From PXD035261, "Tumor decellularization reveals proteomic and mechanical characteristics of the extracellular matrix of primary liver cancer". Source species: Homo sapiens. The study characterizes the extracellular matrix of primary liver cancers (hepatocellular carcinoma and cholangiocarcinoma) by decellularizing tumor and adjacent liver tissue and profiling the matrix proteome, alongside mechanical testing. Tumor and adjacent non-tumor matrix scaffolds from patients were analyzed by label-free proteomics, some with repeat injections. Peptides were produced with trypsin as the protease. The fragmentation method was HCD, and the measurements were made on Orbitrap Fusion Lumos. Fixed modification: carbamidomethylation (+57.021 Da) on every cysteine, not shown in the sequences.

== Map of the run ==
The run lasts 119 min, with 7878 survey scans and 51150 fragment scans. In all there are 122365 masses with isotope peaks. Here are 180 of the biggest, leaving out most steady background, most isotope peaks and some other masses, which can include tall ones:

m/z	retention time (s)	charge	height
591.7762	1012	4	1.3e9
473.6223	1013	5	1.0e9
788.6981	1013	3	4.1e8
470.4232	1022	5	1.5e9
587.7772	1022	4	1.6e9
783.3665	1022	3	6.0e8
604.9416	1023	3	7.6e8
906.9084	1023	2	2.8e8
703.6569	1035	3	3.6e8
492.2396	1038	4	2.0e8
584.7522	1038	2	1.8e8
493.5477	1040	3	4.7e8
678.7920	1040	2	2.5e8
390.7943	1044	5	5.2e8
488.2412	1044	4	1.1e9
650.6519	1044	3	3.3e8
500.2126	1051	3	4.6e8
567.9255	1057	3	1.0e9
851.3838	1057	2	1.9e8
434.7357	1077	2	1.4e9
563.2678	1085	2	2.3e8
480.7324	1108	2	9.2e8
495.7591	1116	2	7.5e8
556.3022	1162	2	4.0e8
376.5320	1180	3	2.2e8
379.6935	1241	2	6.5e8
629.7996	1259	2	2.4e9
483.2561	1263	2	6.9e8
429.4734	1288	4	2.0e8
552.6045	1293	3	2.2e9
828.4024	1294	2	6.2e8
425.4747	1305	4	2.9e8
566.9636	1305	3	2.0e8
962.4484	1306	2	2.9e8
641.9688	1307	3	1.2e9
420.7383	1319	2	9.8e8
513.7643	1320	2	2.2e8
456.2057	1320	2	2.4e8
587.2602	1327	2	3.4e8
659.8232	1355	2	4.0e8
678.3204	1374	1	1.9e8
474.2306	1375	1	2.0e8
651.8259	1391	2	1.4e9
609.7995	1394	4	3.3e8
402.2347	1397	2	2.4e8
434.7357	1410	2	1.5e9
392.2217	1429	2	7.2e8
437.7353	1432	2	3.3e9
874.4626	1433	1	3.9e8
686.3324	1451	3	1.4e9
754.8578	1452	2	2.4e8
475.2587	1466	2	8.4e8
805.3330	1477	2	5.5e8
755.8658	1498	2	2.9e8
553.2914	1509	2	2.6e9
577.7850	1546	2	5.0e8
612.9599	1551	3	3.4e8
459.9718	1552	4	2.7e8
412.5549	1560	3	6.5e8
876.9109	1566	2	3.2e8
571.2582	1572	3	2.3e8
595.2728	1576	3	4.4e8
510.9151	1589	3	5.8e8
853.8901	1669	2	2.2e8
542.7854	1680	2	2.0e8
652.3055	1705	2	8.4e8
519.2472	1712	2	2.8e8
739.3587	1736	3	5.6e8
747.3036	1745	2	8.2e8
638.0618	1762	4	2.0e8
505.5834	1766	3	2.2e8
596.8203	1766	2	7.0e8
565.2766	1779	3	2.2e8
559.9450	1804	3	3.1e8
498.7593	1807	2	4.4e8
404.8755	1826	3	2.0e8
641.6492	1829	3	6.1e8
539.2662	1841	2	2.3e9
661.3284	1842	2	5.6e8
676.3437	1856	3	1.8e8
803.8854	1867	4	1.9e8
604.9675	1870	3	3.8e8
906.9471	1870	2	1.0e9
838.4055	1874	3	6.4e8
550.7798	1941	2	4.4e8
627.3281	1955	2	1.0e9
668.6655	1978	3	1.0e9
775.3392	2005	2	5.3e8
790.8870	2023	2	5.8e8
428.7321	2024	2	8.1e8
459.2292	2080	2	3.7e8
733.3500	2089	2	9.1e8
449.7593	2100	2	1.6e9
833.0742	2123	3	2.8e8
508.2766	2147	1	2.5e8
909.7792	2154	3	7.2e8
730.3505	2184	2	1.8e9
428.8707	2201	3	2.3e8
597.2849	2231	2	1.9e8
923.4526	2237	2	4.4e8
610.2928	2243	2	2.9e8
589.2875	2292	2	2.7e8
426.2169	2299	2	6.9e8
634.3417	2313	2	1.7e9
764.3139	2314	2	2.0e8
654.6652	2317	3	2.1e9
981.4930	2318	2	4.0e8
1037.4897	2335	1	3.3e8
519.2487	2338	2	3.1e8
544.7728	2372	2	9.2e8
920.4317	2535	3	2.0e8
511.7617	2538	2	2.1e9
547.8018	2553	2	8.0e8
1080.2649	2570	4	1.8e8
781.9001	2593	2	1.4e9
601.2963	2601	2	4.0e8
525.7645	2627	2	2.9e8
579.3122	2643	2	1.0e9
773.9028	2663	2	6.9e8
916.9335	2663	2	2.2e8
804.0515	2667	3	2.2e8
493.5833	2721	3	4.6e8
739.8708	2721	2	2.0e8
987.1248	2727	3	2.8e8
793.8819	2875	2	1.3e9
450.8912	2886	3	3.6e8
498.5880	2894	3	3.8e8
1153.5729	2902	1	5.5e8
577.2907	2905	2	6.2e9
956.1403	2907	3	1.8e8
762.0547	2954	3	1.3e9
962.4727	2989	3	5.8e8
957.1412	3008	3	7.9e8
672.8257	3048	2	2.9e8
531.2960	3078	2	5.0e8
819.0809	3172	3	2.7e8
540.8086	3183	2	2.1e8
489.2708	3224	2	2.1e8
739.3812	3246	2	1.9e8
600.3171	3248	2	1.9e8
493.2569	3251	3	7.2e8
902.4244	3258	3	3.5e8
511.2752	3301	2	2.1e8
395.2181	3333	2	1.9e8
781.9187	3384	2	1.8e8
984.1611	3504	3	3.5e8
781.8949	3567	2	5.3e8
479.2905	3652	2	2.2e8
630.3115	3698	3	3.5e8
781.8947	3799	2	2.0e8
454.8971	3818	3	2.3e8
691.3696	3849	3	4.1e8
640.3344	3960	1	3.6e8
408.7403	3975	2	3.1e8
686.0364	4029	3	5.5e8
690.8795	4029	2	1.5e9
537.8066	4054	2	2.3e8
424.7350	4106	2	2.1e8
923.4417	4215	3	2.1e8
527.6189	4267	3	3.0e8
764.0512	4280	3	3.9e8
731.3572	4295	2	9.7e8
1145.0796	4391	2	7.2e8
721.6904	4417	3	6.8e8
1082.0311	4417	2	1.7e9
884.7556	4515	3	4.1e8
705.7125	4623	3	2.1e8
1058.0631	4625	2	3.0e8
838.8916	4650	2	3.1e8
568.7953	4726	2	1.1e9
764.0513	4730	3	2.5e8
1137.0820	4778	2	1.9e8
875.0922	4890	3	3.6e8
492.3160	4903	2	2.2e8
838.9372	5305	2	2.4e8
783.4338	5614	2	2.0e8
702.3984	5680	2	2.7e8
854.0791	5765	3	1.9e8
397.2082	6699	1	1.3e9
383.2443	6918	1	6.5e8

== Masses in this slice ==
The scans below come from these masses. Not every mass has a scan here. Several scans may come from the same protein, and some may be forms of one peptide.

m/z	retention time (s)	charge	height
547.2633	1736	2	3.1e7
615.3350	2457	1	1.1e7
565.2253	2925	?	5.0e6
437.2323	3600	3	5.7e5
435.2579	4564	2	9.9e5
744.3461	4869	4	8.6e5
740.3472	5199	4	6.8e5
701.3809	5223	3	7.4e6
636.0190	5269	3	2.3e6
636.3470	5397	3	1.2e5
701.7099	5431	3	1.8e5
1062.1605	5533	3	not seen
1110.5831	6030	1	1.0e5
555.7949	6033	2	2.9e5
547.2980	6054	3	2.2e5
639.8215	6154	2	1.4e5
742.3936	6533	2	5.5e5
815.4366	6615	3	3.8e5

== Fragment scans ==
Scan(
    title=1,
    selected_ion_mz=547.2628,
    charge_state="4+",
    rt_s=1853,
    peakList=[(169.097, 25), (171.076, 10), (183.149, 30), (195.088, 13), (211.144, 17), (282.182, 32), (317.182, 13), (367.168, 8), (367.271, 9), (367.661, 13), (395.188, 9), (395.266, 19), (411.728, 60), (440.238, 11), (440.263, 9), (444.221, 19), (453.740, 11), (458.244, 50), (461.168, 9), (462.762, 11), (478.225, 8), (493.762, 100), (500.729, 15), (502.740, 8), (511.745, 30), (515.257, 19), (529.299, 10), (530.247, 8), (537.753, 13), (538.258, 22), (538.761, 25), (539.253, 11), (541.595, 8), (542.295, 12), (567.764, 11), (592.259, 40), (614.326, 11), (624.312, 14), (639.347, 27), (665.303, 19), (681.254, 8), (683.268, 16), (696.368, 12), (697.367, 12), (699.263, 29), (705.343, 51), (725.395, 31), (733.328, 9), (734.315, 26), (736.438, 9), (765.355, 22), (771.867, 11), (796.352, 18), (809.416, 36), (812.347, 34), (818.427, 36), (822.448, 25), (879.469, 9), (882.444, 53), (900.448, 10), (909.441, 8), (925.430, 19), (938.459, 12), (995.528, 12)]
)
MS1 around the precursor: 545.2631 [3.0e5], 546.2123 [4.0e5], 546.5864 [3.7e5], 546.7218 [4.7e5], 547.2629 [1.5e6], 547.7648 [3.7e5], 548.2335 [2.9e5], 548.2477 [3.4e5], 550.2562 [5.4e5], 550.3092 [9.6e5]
Candidates, best first: no peptide assigned

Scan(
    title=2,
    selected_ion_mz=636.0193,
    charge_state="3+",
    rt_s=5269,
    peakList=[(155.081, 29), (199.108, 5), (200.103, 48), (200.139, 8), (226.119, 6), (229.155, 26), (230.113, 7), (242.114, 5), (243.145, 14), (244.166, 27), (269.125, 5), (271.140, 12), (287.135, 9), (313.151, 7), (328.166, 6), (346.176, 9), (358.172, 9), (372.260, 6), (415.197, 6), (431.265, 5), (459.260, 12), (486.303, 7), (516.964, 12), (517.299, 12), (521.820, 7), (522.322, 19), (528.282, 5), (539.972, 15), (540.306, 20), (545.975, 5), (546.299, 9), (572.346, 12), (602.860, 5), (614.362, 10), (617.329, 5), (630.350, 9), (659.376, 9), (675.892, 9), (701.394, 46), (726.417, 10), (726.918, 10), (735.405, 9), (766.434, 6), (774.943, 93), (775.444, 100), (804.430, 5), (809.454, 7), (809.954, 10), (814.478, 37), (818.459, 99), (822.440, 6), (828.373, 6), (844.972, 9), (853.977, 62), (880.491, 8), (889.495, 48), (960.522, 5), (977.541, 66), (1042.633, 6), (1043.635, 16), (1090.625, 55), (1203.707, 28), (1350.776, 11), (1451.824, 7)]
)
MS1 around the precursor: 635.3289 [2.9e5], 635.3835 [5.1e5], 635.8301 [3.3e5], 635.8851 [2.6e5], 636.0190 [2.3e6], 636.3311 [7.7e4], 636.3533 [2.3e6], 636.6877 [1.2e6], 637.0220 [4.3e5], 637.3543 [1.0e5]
Candidates, best first:
1. GAAASPTFLLYLSQNKPK - 0.99
Protein: T-cell surface glycoprotein CD8 alpha chain (CD8A, P01732)
Matched peaks: 244.17 [y(2)]; 372.26 [y(3)]; 486.30 [y(4)]; 614.36 [y(5)]; 701.39 [y(6)]; 814.48 [y(7)]; 977.54 [y(8)]; 1090.63 [y(9)]; 1203.71 [y(10)]; 1350.78 [y(11)]; 675.89 [y(11)²⁺]; 1451.82 [y(12)]; 726.42 [y(12)²⁺]; 774.94 [y(13)²⁺]; 818.46 [y(14)²⁺]; 853.98 [y(15)²⁺]; 889.50 [y(16)²⁺]; 200.10 [b(3)]; 271.14 [b(4)]; 358.17 [b(5)]; 960.52 [y(8)-NH3]; 766.43 [y(13)-NH3²⁺]; 809.45 [y(14)-H2O²⁺]; 844.97 [y(15)-H2O²⁺]; 880.49 [y(16)-H2O²⁺]; 243.15 [a(4)]; 199.11 [internal PT]; 230.11 [internal AAS]; 328.17 [internal PTF-H2O]; 346.18 [internal PTF]; 459.26 [internal PTFL]; 572.35 [internal PTFLL]; 735.41 [internal PTFLLY]; 726.92 [y(12)²⁺+i]; 775.44 [y(13)²⁺+i]; 809.95 [y(14)-H2O²⁺+i]

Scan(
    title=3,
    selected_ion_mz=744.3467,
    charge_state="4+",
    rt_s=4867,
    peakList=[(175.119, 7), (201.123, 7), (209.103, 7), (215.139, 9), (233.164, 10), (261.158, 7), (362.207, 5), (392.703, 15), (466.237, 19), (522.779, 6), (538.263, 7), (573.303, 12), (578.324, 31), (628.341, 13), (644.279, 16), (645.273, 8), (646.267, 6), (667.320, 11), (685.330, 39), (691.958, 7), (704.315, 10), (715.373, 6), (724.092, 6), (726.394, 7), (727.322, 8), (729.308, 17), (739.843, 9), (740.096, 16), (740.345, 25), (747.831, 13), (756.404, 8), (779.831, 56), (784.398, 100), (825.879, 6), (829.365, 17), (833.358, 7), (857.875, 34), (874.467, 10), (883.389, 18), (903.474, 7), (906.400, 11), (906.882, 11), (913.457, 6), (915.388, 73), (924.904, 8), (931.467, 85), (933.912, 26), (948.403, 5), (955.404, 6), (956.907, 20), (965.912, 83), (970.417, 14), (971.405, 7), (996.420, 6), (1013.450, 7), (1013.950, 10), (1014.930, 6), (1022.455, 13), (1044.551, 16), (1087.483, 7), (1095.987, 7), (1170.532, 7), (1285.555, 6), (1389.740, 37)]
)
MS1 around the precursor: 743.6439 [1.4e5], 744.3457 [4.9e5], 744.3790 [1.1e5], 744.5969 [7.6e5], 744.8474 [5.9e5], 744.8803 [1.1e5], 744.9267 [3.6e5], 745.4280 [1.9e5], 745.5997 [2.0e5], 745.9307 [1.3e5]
Candidates, best first:
1. HAELSFVFLTDGVTGN[+0.9840]DSLHESAHSM[+15.9949]R - 0.90
Protein: Collagen alpha-2(VI) chain (COL6A2, P12110)
Matched peaks: 175.12 [y(1)]; 704.32 [y(6)]; 833.36 [y(7)]; 970.42 [y(8)]; 1170.53 [y(10)]; 1285.56 [y(11)]; 729.31 [y(13)²⁺]; 779.83 [y(14)²⁺]; 829.37 [y(15)²⁺]; 857.88 [y(16)²⁺]; 915.39 [y(17)²⁺]; 965.91 [y(18)²⁺]; 644.28 [y(18)³⁺]; 1022.46 [y(19)²⁺]; 1095.99 [y(20)²⁺]; 209.10 [b(2)]; 538.26 [b(5)]; 685.33 [b(6)]; 784.40 [b(7)]; 392.70 [b(7)²⁺]; 931.47 [b(8)]; 466.24 [b(8)²⁺]; 1044.55 [b(9)]; 522.78 [b(9)²⁺]; 573.30 [b(10)²⁺]; 747.83 [y(14)-CH4SO²⁺]; 825.88 [y(16)-CH4SO²⁺]; 883.39 [y(17)-CH4SO²⁺]; 906.88 [y(17)-NH3²⁺]; 933.91 [y(18)-CH4SO²⁺]; 956.91 [y(18)-H2O²⁺]; 1013.45 [y(19)-H2O²⁺]; 1013.95 [y(19)-NH3²⁺]; 1087.48 [y(20)-NH3²⁺]; 667.32 [b(6)-H2O]; 913.46 [b(8)-H2O]; 756.40 [a(7)]; 903.47 [a(8)]; 739.84 [precursor-H2O⁴⁺]; 740.10 [precursor-NH3⁴⁺]; 201.12 [internal LS]; 215.14 [internal LT]; 233.16 [internal FL-CO]; 261.16 [internal FL]; 362.21 [internal FLT]; 740.35 [precursor-NH3⁴⁺+i]

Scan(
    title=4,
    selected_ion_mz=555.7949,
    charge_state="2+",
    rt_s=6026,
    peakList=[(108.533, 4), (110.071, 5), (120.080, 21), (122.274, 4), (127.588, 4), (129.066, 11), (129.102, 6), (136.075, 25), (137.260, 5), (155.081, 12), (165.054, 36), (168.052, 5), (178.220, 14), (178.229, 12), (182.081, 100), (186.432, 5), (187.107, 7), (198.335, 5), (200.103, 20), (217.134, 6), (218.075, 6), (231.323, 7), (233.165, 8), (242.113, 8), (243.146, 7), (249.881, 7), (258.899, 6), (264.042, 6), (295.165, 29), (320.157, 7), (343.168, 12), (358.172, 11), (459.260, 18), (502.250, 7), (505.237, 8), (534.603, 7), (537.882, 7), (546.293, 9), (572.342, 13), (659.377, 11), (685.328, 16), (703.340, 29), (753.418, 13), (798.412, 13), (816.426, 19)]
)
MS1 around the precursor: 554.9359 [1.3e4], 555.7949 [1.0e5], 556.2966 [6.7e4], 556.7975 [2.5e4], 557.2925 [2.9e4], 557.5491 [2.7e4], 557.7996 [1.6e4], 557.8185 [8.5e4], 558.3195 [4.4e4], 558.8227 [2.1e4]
Against scan 2, this peptide measures about 795.46 Da lighter. The peaks in common include that scan's b(3) and b(5). Shifted by that mass: that scan's y(8) to 182.08 (y(1) here), y(9) to 295.17 (y(2) here).
Candidates, best first:
1. GAAASPTFLLY - 0.99
Protein: T-cell surface glycoprotein CD8 alpha chain (CD8A, P01732)
Matched peaks: 182.08 [y(1)]; 295.17 [y(2)]; 753.42 [y(6)]; 129.07 [b(2)]; 200.10 [b(3)]; 358.17 [b(5)]; 703.34 [b(8)]; 816.43 [b(9)]; 685.33 [b(8)-H2O]; 798.41 [b(9)-H2O]; 459.26 [internal PTFL]; 572.34 [internal PTFLL]; 120.08 [Imm-F]; 136.08 [Imm-Y]

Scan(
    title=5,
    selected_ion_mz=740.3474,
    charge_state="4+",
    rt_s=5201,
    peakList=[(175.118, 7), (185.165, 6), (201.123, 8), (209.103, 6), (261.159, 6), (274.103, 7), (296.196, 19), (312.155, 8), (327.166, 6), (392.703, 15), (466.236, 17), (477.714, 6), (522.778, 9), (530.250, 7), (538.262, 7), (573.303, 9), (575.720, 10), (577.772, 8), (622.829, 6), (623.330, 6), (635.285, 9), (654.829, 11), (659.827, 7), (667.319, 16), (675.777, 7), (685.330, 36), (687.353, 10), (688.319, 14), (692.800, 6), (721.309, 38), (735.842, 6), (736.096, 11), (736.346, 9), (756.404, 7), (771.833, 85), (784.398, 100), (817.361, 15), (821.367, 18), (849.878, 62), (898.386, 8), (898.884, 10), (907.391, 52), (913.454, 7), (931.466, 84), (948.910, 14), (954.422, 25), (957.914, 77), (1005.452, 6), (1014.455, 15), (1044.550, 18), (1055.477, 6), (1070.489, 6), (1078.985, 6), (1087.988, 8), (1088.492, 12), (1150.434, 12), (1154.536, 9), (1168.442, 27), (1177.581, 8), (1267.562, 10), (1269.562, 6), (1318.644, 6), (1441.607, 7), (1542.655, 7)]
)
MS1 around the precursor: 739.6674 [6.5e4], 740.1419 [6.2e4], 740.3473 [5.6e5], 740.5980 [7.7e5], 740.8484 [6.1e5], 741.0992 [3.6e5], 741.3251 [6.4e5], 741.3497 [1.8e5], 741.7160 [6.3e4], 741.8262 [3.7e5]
Relative to scan 3, the neutral mass is about 16.00 Da lighter. Recurring here: scan 3's b(7), b(7)²⁺, b(8), b(8)²⁺, b(9), b(9)²⁺, b(10)²⁺ and y(1). Moved by the same mass: that scan's y(6) to 688.32, y(7) to 817.36, y(8) to 954.42, y(10) to 1154.54, y(11) to 1269.56.
Candidates, best first:
1. HAELSFVFLTDGVTGN[+0.9840]DSLHESAHSMR - 0.99
Protein: Collagen alpha-2(VI) chain (COL6A2, P12110)
Matched peaks: 175.12 [y(1)]; 530.25 [y(4)]; 688.32 [y(6)]; 817.36 [y(7)]; 954.42 [y(8)]; 477.71 [y(8)²⁺]; 1154.54 [y(10)]; 577.77 [y(10)²⁺]; 1269.56 [y(11)]; 635.29 [y(11)²⁺]; 692.80 [y(12)²⁺]; 1441.61 [y(13)]; 721.31 [y(13)²⁺]; 1542.66 [y(14)]; 771.83 [y(14)²⁺]; 821.37 [y(15)²⁺]; 849.88 [y(16)²⁺]; 907.39 [y(17)²⁺]; 957.91 [y(18)²⁺]; 1014.46 [y(19)²⁺]; 1087.99 [y(20)²⁺]; 209.10 [b(2)]; 538.26 [b(5)]; 685.33 [b(6)]; 784.40 [b(7)]; 392.70 [b(7)²⁺]; 931.47 [b(8)]; 466.24 [b(8)²⁺]; 1044.55 [b(9)]; 522.78 [b(9)²⁺]; 573.30 [b(10)²⁺]; 898.39 [y(17)-H2O²⁺]; 898.88 [y(17)-NH3²⁺]; 948.91 [y(18)-H2O²⁺]; 1005.45 [y(19)-H2O²⁺]; 1078.99 [y(20)-H2O²⁺]; 667.32 [b(6)-H2O]; 913.45 [b(8)-H2O]; 756.40 [a(7)]; 735.84 [precursor-H2O⁴⁺]; 736.10 [precursor-NH3⁴⁺]; 201.12 [internal LS]; 261.16 [internal FL]; 274.10 [internal TDG]; 736.35 [precursor-NH3⁴⁺+i]; 1088.49 [y(20)²⁺+i]

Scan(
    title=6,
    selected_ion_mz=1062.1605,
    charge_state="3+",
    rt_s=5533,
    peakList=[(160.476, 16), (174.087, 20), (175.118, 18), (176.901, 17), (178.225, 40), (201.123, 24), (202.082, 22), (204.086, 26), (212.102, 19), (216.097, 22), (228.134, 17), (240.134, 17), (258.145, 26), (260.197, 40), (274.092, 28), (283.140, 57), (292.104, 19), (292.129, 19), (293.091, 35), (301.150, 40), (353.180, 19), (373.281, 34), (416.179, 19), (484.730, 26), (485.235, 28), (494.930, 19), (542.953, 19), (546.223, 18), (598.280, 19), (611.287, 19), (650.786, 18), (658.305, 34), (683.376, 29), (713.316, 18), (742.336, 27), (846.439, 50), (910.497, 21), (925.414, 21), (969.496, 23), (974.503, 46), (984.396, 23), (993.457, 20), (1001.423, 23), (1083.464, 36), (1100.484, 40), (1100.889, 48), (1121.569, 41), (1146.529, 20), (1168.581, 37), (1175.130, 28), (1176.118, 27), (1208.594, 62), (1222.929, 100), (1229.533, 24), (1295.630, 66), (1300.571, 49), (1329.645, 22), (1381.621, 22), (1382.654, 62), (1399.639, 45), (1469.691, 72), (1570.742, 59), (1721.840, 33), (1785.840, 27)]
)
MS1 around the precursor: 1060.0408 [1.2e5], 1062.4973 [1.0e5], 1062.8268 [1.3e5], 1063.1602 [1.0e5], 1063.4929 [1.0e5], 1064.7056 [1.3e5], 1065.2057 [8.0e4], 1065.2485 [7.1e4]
Candidates, best first:
1. NSVDELN[+0.9840]NNVEAVSQTSSSSFQYM[+15.9949]YLLK - 0.45
2. NSVDELNN[+0.9840]NVEAVSQTSSSSFQYM[+15.9949]YLLK - 0.30
3. NSVDELNNN[+0.9840]VEAVSQTSSSSFQYM[+15.9949]YLLK - 0.20
Protein: Fibrinogen beta chain (FGB, P02675)
Matched peaks (top candidate): 260.20 [y(2)]; 373.28 [y(3)]; 683.38 [y(5)]; 846.44 [y(6)]; 974.50 [y(7)]; 1121.57 [y(8)]; 1208.59 [y(9)]; 1295.63 [y(10)]; 1382.65 [y(11)]; 1469.69 [y(12)]; 1570.74 [y(13)]; 1785.84 [y(15)]; 202.08 [b(2)]; 301.15 [b(3)]; 416.18 [b(4)]; 658.31 [b(6)]; 1001.42 [b(9)]; 1100.48 [b(10)]; 1229.53 [b(11)]; 1300.57 [b(12)]; 1399.64 [b(13)]; 910.50 [y(7)-CH4SO]; 1721.84 [y(15)-CH4SO]; 283.14 [b(3)-H2O]; 984.40 [b(9)-NH3]; 1083.46 [b(10)-NH3]; 1381.62 [b(13)-H2O]; 174.09 [a(2)]; 216.10 [internal SQ]; 240.13 [internal AVS-H2O]; 258.15 [internal AVS]; 292.13 [internal QY]

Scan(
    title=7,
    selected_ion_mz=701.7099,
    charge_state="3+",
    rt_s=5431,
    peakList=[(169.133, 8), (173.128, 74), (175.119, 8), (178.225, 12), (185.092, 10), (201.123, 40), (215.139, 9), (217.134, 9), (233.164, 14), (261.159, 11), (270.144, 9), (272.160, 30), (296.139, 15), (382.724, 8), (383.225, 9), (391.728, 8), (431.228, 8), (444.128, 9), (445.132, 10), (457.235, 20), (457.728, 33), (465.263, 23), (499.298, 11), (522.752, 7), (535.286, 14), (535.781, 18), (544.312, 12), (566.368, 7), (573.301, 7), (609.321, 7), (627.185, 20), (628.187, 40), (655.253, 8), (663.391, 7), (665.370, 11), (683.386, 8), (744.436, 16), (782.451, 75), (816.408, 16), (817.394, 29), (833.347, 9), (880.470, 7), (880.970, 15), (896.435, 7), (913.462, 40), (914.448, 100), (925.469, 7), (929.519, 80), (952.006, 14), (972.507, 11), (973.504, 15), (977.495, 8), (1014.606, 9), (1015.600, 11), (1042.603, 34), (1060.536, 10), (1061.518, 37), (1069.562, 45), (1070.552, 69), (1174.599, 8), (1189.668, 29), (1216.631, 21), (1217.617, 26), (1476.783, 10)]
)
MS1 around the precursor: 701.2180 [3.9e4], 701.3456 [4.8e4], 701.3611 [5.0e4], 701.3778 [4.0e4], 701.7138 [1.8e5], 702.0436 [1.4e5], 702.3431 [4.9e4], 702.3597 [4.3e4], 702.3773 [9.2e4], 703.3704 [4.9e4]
Candidates, best first:
1. RTVAAPSVFIFPPSDEQ[+0.9840]LK - 0.70
Protein: Immunoglobulin kappa constant (IGKC, P01834), if the peptide is right
Matched peaks: 817.39 [y(7)]; 914.45 [y(8)]; 457.73 [y(8)²⁺]; 1061.52 [y(9)]; 1174.60 [y(10)]; 499.30 [b(5)]; 683.39 [b(7)]; 782.45 [b(8)]; 391.73 [b(8)²⁺]; 929.52 [b(9)]; 465.26 [b(9)²⁺]; 1042.60 [b(10)]; 1189.67 [b(11)]; 896.44 [y(8)-H2O]; 522.75 [y(9)-NH3²⁺]; 665.37 [b(7)-H2O]; 382.72 [b(8)-H2O²⁺]; 913.46 [b(17)-H2O²⁺]; 1014.61 [a(10)]; 173.13 [internal TV-CO]; 185.09 [internal PS]; 201.12 [internal TV]; 233.16 [internal FI-CO]; 261.16 [internal FI]; 272.16 [internal TVA]; 431.23 [internal PSVF]; 544.31 [internal PSVFI]; 655.25 [internal PPSDEQ[+0.9840]]; 1015.60 [a(10)+i]

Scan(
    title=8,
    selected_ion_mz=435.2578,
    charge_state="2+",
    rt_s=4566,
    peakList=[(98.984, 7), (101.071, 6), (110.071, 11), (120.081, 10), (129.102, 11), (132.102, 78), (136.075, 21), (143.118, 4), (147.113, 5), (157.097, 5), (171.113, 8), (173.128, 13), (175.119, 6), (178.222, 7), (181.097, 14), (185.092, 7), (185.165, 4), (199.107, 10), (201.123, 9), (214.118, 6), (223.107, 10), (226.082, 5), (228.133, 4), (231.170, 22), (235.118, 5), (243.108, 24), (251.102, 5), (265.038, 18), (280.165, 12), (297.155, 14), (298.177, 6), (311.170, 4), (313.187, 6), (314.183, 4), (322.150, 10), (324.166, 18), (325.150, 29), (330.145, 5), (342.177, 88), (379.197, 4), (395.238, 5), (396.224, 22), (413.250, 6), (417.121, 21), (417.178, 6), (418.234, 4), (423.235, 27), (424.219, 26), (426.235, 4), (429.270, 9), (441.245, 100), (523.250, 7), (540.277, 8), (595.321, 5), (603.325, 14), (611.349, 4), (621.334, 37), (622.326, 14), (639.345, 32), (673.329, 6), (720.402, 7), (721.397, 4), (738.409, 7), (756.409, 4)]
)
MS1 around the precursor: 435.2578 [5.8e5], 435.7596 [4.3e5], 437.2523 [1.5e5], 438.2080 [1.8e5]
Candidates, best first:
1. QNVVPTVL - 0.98
Protein: Collagen alpha-2(VI) chain (COL6A2, P12110)
Matched peaks: 132.10 [y(1)]; 231.17 [y(2)]; 429.27 [y(4)]; 243.11 [b(2)]; 342.18 [b(3)]; 441.25 [b(4)]; 639.35 [b(6)]; 738.41 [b(7)]; 226.08 [b(2)-NH3]; 324.17 [b(3)-H2O]; 325.15 [b(3)-NH3]; 423.24 [b(4)-H2O]; 424.22 [b(4)-NH3]; 621.33 [b(6)-H2O]; 720.40 [b(7)-H2O]; 101.07 [a(1)]; 314.18 [a(3)]; 413.25 [a(4)]; 611.35 [a(6)]; 171.11 [internal PT-CO]; 173.13 [internal TV-CO]; 181.10 [internal PT-H2O]; 199.11 [internal PT]; 201.12 [internal TV]; 214.12 [internal NV]; 280.17 [internal VPT-H2O]; 298.18 [internal VPT]; 313.19 [internal NVV]

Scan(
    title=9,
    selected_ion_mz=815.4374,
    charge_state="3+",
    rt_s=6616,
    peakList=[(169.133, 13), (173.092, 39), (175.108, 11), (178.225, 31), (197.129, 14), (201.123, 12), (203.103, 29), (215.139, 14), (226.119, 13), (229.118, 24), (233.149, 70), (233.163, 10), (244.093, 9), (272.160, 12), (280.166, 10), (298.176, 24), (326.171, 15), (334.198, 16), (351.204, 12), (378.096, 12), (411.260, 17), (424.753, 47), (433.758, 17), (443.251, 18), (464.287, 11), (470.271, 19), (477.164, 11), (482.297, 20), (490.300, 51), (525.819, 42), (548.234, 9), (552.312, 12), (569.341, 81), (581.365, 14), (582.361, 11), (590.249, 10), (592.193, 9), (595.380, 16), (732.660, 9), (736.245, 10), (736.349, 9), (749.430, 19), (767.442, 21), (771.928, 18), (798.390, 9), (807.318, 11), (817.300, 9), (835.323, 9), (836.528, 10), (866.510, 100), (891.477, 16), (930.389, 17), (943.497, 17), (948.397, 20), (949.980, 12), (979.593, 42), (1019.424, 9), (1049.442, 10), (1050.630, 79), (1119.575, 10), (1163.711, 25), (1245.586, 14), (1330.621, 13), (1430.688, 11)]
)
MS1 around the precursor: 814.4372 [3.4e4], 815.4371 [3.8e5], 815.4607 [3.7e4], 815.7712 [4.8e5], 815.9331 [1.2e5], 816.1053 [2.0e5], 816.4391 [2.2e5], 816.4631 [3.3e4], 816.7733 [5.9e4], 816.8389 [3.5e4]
Candidates, best first:
1. KQNVVPTVLALGSDVDM[+15.9949]DVLTTL - 0.90
Protein: Collagen alpha-2(VI) chain (COL6A2, P12110)
Matched peaks: 233.15 [y(2)]; 334.20 [y(3)]; 470.27 [b(4)]; 569.34 [b(5)]; 767.44 [b(7)]; 866.51 [b(8)]; 433.76 [b(8)²⁺]; 979.59 [b(9)]; 490.30 [b(9)²⁺]; 1050.63 [b(10)]; 525.82 [b(10)²⁺]; 1163.71 [b(11)]; 582.36 [b(11)²⁺]; 949.98 [b(18)²⁺]; 215.14 [y(2)-H2O]; 552.31 [b(5)-NH3]; 749.43 [b(7)-H2O]; 424.75 [b(8)-H2O²⁺]; 169.13 [internal VP-CO]; 175.11 [internal TT-CO]; 197.13 [internal VP]; 201.12 [internal TV]; 203.10 [internal TT]; 280.17 [internal VPT-H2O]; 298.18 [internal VPT]; 378.10 [internal DM[+15.9949]D]; 411.26 [internal PTVL]; 477.16 [internal DVDM[+15.9949]]; 482.30 [internal PTVLA]; 595.38 [internal PTVLAL]

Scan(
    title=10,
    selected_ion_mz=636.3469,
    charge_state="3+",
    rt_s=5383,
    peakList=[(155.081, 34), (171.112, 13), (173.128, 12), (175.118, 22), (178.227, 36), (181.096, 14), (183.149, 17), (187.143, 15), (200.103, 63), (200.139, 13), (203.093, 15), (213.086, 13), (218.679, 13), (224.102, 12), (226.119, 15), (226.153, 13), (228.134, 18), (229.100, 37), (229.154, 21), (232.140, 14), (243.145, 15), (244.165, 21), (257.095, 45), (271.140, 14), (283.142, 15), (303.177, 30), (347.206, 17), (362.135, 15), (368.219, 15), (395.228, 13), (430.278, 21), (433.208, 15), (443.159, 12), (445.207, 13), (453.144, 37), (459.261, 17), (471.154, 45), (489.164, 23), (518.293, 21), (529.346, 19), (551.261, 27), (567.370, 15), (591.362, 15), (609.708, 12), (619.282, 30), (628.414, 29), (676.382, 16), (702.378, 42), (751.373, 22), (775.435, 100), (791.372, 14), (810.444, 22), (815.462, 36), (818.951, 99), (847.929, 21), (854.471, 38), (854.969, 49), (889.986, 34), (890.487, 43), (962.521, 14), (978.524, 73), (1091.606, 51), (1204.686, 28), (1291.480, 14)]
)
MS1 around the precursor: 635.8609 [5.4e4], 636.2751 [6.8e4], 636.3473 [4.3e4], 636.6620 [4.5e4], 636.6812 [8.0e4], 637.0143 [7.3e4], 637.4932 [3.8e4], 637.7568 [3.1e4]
Relative to scan 2, this peptide measures about 0.98 Da heavier. Shared peaks include that scan's b(3), b(4) and y(2). Moved by the same mass: scan 2's y(6) to 702.38, y(7) to 815.46, y(8) to 978.52, y(9) to 1091.61, y(10) to 1204.69.
Candidates, best first:
1. GAAASPTFLLYLSQN[+0.9840]KPK - 0.60
2. GAAASPTFLLYLSQ[+0.9840]NKPK - 0.35
Protein: T-cell surface glycoprotein CD8 alpha chain (CD8A, P01732)
Matched peaks (top candidate): 244.17 [y(2)]; 702.38 [y(6)]; 815.46 [y(7)]; 978.52 [y(8)]; 1091.61 [y(9)]; 1204.69 [y(10)]; 676.38 [y(11)²⁺]; 775.44 [y(13)²⁺]; 818.95 [y(14)²⁺]; 854.47 [y(15)²⁺]; 889.99 [y(16)²⁺]; 200.10 [b(3)]; 271.14 [b(4)]; 226.15 [y(2)-H2O]; 810.44 [y(14)-NH3²⁺]; 243.15 [a(4)]; 433.21 [internal SPTF]; 459.26 [internal PTFL]; 854.97 [y(15)²⁺+i]; 890.49 [y(16)²⁺+i]

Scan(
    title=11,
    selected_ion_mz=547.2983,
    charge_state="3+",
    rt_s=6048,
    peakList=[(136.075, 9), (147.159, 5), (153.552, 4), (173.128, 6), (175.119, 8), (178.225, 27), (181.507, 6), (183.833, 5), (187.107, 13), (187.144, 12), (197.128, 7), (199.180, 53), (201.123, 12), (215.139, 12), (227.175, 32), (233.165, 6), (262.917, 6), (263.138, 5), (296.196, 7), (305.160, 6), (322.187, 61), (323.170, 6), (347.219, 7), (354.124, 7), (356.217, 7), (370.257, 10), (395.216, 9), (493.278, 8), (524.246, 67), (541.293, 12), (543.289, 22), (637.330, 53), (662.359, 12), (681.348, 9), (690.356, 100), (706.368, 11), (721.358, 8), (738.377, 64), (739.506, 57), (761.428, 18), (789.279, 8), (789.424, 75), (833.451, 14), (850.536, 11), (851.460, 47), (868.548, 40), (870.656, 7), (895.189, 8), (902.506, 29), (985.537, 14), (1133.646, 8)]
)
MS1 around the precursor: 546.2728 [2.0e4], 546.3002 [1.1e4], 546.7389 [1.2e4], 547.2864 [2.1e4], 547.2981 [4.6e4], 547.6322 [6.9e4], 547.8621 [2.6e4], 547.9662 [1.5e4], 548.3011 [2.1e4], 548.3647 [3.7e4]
Candidates, best first:
1. RLGDTFVLTLSDFR - 0.99
Protein: T-cell surface glycoprotein CD8 alpha chain (CD8A, P01732)
Matched peaks: 175.12 [y(1)]; 322.19 [y(2)]; 524.25 [y(4)]; 637.33 [y(5)]; 738.38 [y(6)]; 851.46 [y(7)]; 543.29 [b(5)]; 690.36 [b(6)]; 789.42 [b(7)]; 395.22 [b(7)²⁺]; 902.51 [b(8)]; 305.16 [y(2)-NH3]; 833.45 [y(7)-H2O]; 985.54 [b(9)-H2O]; 493.28 [b(9)-H2O²⁺]; 662.36 [a(6)]; 761.43 [a(7)]; 541.29 [precursor-H2O³⁺]; 173.13 [internal LS-CO]; 187.14 [internal LT-CO]; 197.13 [internal LT-H2O]; 201.12 [internal LS]; 215.14 [internal LT]

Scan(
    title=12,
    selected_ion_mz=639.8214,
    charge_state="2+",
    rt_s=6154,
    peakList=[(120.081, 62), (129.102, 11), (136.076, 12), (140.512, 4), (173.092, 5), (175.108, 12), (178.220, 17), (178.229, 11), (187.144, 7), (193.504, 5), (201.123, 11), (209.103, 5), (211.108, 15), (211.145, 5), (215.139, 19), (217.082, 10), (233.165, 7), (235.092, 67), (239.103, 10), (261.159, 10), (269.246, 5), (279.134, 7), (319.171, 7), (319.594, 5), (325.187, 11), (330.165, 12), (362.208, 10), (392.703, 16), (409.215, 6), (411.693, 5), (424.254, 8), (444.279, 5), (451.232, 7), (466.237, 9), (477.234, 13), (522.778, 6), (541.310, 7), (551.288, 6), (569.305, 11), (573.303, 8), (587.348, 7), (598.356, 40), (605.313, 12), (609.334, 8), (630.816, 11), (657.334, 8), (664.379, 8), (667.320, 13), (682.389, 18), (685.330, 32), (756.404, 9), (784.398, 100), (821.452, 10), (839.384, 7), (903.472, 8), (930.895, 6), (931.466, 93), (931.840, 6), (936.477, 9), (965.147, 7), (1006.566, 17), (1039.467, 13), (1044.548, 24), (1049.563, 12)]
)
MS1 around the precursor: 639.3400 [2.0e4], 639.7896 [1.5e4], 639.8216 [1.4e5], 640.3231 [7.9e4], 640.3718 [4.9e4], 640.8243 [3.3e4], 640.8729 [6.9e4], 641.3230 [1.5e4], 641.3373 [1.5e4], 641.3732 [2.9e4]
Against scan 5, this peptide measures about 1679.73 Da lighter. Recurring here: scan 5's b(6), b(7), b(7)²⁺, b(8), b(8)²⁺, b(9), b(9)²⁺ and b(10)²⁺.
Candidates, best first:
1. HAELSFVFLTD - 0.99
Protein: Collagen alpha-2(VI) chain (COL6A2, P12110)
Matched peaks: 235.09 [y(2)]; 209.10 [b(2)]; 451.23 [b(4)]; 685.33 [b(6)]; 784.40 [b(7)]; 392.70 [b(7)²⁺]; 931.47 [b(8)]; 466.24 [b(8)²⁺]; 1044.55 [b(9)]; 522.78 [b(9)²⁺]; 573.30 [b(10)²⁺]; 217.08 [y(2)-H2O]; 330.17 [y(3)-H2O]; 477.23 [y(4)-H2O]; 667.32 [b(6)-H2O]; 657.33 [a(6)]; 756.40 [a(7)]; 903.47 [a(8)]; 630.82 [precursor-H2O²⁺]; 187.14 [internal LT-CO]; 201.12 [internal LS]; 215.14 [internal LT]; 233.17 [internal FL-CO]; 261.16 [internal FL]; 362.21 [internal FLT]; 120.08 [Imm-F]

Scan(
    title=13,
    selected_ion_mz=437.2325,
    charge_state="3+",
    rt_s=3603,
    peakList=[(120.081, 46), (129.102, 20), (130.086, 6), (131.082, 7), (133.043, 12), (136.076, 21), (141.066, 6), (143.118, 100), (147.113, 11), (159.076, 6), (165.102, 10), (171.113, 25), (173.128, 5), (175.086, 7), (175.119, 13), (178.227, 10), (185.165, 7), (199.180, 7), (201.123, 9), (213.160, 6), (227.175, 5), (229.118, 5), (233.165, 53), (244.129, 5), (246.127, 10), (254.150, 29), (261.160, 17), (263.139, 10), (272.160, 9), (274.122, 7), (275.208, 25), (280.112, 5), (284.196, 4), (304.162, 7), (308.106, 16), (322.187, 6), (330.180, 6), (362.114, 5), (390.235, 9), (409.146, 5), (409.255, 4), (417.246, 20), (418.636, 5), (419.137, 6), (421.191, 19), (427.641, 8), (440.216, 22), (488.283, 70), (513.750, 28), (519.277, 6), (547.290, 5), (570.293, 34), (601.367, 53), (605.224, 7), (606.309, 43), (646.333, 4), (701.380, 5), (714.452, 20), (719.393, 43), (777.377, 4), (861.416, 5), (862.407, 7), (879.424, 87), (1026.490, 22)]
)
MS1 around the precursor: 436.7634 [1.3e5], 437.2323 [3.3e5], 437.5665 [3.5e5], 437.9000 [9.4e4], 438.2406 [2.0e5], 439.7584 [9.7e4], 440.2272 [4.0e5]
Candidates, best first:
1. AVLFCLSEDKK - 0.99
Protein: Cofilin-1 (CFL1, P23528)
Matched peaks: 147.11 [y(1)]; 275.21 [y(2)]; 390.24 [y(3)]; 519.28 [y(4)]; 606.31 [y(5)]; 719.39 [y(6)]; 879.42 [y(7)]; 440.22 [y(7)²⁺]; 1026.49 [y(8)]; 513.75 [y(8)²⁺]; 570.29 [y(9)²⁺]; 171.11 [b(2)]; 284.20 [b(3)]; 129.10 [y(1)-H2O]; 130.09 [y(1)-NH3]; 701.38 [y(6)-H2O]; 861.42 [y(7)-H2O]; 143.12 [a(2)]; 173.13 [internal LS-CO]; 185.17 [internal VL-CO]; 201.12 [internal LS]; 213.16 [internal VL]; 233.17 [internal LF-CO]; 244.13 [internal DK]; 246.13 [internal CL-CO]; 261.16 [internal LF]; 274.12 [internal CL]; 280.11 [internal FC-CO]; 308.11 [internal FC]; 421.19 [internal LFC]; 120.08 [Imm-F]; 133.04 [Imm-C(cam)]

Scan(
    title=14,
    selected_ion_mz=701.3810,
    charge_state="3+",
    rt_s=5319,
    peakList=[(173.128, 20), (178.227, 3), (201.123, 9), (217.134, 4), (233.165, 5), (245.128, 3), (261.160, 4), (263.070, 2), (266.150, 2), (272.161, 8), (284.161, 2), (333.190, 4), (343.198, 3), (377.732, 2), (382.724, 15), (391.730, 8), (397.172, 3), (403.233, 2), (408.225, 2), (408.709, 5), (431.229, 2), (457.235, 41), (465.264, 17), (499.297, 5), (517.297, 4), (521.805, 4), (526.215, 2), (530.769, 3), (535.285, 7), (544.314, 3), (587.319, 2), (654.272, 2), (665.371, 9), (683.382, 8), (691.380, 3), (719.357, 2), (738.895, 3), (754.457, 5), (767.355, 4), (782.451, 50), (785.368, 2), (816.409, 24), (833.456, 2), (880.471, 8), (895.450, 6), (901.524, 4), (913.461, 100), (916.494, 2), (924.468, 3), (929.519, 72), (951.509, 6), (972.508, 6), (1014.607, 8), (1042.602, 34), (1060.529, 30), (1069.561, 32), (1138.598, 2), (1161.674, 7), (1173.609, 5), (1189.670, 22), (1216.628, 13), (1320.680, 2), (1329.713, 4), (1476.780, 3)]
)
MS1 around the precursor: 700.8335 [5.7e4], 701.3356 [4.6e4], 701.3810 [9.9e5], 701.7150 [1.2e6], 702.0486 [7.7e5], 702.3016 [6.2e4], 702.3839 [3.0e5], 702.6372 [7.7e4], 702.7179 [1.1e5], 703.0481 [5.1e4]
Candidates, best first:
1. RTVAAPSVFIFPPSDEQLK - 0.99
Protein: Immunoglobulin kappa constant (IGKC, P01834)
Matched peaks: 517.30 [y(4)]; 719.36 [y(6)]; 816.41 [y(7)]; 408.71 [y(7)²⁺]; 913.46 [y(8)]; 457.24 [y(8)²⁺]; 1060.53 [y(9)]; 530.77 [y(9)²⁺]; 1173.61 [y(10)]; 1320.68 [y(11)]; 499.30 [b(5)]; 683.38 [b(7)]; 782.45 [b(8)]; 391.73 [b(8)²⁺]; 929.52 [b(9)]; 465.26 [b(9)²⁺]; 1042.60 [b(10)]; 521.81 [b(10)²⁺]; 1189.67 [b(11)]; 895.45 [y(8)-H2O]; 665.37 [b(7)-H2O]; 333.19 [b(7)-H2O²⁺]; 382.72 [b(8)-H2O²⁺]; 754.46 [a(8)]; 901.52 [a(9)]; 1014.61 [a(10)]; 1161.67 [a(11)]; 173.13 [internal TV-CO]; 201.12 [internal TV]; 217.13 [internal FP-CO]; 233.17 [internal FI-CO]; 245.13 [internal FP]; 261.16 [internal FI]; 266.15 [internal PSV-H2O]; 272.16 [internal TVA]; 284.16 [internal PSV]; 343.20 [internal TVAA]; 397.17 [internal PPSD]; 408.23 [internal FIF]; 431.23 [internal PSVF]; 526.22 [internal PPSDE]; 544.31 [internal PSVFI]; 654.27 [internal PPSDEQ]; 691.38 [internal PSVFIF]

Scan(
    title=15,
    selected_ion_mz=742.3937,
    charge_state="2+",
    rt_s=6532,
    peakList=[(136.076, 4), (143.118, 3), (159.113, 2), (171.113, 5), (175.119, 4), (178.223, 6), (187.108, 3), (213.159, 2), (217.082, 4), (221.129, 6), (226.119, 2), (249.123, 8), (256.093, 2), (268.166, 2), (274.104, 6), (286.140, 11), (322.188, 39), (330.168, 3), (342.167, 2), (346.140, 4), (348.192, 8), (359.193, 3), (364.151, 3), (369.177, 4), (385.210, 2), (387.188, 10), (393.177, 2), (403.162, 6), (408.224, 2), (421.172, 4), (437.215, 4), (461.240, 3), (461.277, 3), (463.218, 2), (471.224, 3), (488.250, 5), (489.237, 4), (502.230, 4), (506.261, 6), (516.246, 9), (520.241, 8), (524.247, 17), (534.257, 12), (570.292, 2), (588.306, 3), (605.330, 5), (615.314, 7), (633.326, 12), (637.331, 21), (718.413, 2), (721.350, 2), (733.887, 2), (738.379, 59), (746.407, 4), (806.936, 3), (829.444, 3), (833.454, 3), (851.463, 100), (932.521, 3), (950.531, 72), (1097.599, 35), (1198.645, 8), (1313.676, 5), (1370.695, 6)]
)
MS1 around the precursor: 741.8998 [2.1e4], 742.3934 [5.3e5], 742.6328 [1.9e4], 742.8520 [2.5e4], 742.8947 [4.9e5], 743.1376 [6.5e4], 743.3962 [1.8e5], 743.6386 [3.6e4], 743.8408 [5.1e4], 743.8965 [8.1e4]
Compared with scan 11, the neutral mass is about 156.10 Da lighter. The peaks in common include scan 11's y(1), y(2), y(4), y(5), y(6) and y(7). Shifted by that mass: scan 11's b(5) to 387.19 (b(4) here), b(6) to 534.26 (b(5) here), b(7) to 633.33 (b(6) here), b(8) to 746.41 (b(7) here).
Candidates, best first:
1. LGDTFVLTLSDFR - 0.99
Protein: T-cell surface glycoprotein CD8 alpha chain (CD8A, P01732)
Matched peaks: 175.12 [y(1)]; 322.19 [y(2)]; 437.22 [y(3)]; 524.25 [y(4)]; 637.33 [y(5)]; 738.38 [y(6)]; 851.46 [y(7)]; 950.53 [y(8)]; 1097.60 [y(9)]; 1198.65 [y(10)]; 1313.68 [y(11)]; 1370.70 [y(12)]; 171.11 [b(2)]; 286.14 [b(3)]; 387.19 [b(4)]; 534.26 [b(5)]; 633.33 [b(6)]; 746.41 [b(7)]; 721.35 [y(6)-NH3]; 833.45 [y(7)-H2O]; 932.52 [y(8)-H2O]; 369.18 [b(4)-H2O]; 516.25 [b(5)-H2O]; 615.31 [b(6)-H2O]; 829.44 [b(8)-H2O]; 143.12 [a(2)]; 359.19 [a(4)]; 506.26 [a(5)]; 605.33 [a(6)]; 718.41 [a(7)]; 733.89 [precursor-NH3²⁺]; 213.16 [internal VL]; 217.08 [internal DT]; 221.13 [internal TF-CO]; 249.12 [internal TF]; 256.09 [internal GDT-H2O]; 274.10 [internal GDT]; 346.14 [internal DTF-H2O]; 348.19 [internal TFV]; 364.15 [internal DTF]; 421.17 [internal GDTF]; 461.28 [internal TFVL]; 463.22 [internal DTFV]

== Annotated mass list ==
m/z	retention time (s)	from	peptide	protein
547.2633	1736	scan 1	no label	-
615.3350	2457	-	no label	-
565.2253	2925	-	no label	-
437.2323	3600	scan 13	AVLFCLSEDKK	CFL1
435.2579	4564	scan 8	QNVVPTVL	COL6A2
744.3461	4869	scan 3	HAELSFVFLTDGVTGN[+0.9840]DSLHESAHSM[+15.9949]R	COL6A2
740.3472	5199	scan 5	HAELSFVFLTDGVTGN[+0.9840]DSLHESAHSMR	COL6A2
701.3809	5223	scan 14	RTVAAPSVFIFPPSDEQLK	IGKC
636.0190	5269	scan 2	GAAASPTFLLYLSQNKPK	CD8A
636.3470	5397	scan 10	GAAASPTFLLYLSQN[+0.9840]KPK (site uncertain)	CD8A
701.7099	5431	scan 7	RTVAAPSVFIFPPSDEQ[+0.9840]LK (uncertain)	IGKC, if the peptide is right
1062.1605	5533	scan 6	NSVDELN[+0.9840]NNVEAVSQTSSSSFQYM[+15.9949]YLLK (site uncertain)	FGB
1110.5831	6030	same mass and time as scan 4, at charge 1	GAAASPTFLLY	CD8A
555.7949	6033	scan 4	GAAASPTFLLY	CD8A
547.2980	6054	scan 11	RLGDTFVLTLSDFR	CD8A
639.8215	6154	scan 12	HAELSFVFLTD	COL6A2
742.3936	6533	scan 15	LGDTFVLTLSDFR	CD8A
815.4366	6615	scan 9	KQNVVPTVLALGSDVDM[+15.9949]DVLTTL	COL6A2

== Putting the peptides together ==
- Scans 2, 4, 10, 11 and 15: 4 peptides of T-cell surface glycoprotein CD8 alpha chain (CD8A, P01732). These scans cover residues 62-79 and 93-106 of its 235 residues.
- Scans 3, 5, 8, 9 and 12: 4 peptides of Collagen alpha-2(VI) chain (COL6A2, P12110). These scans cover residues 939-988 of its 1019 residues.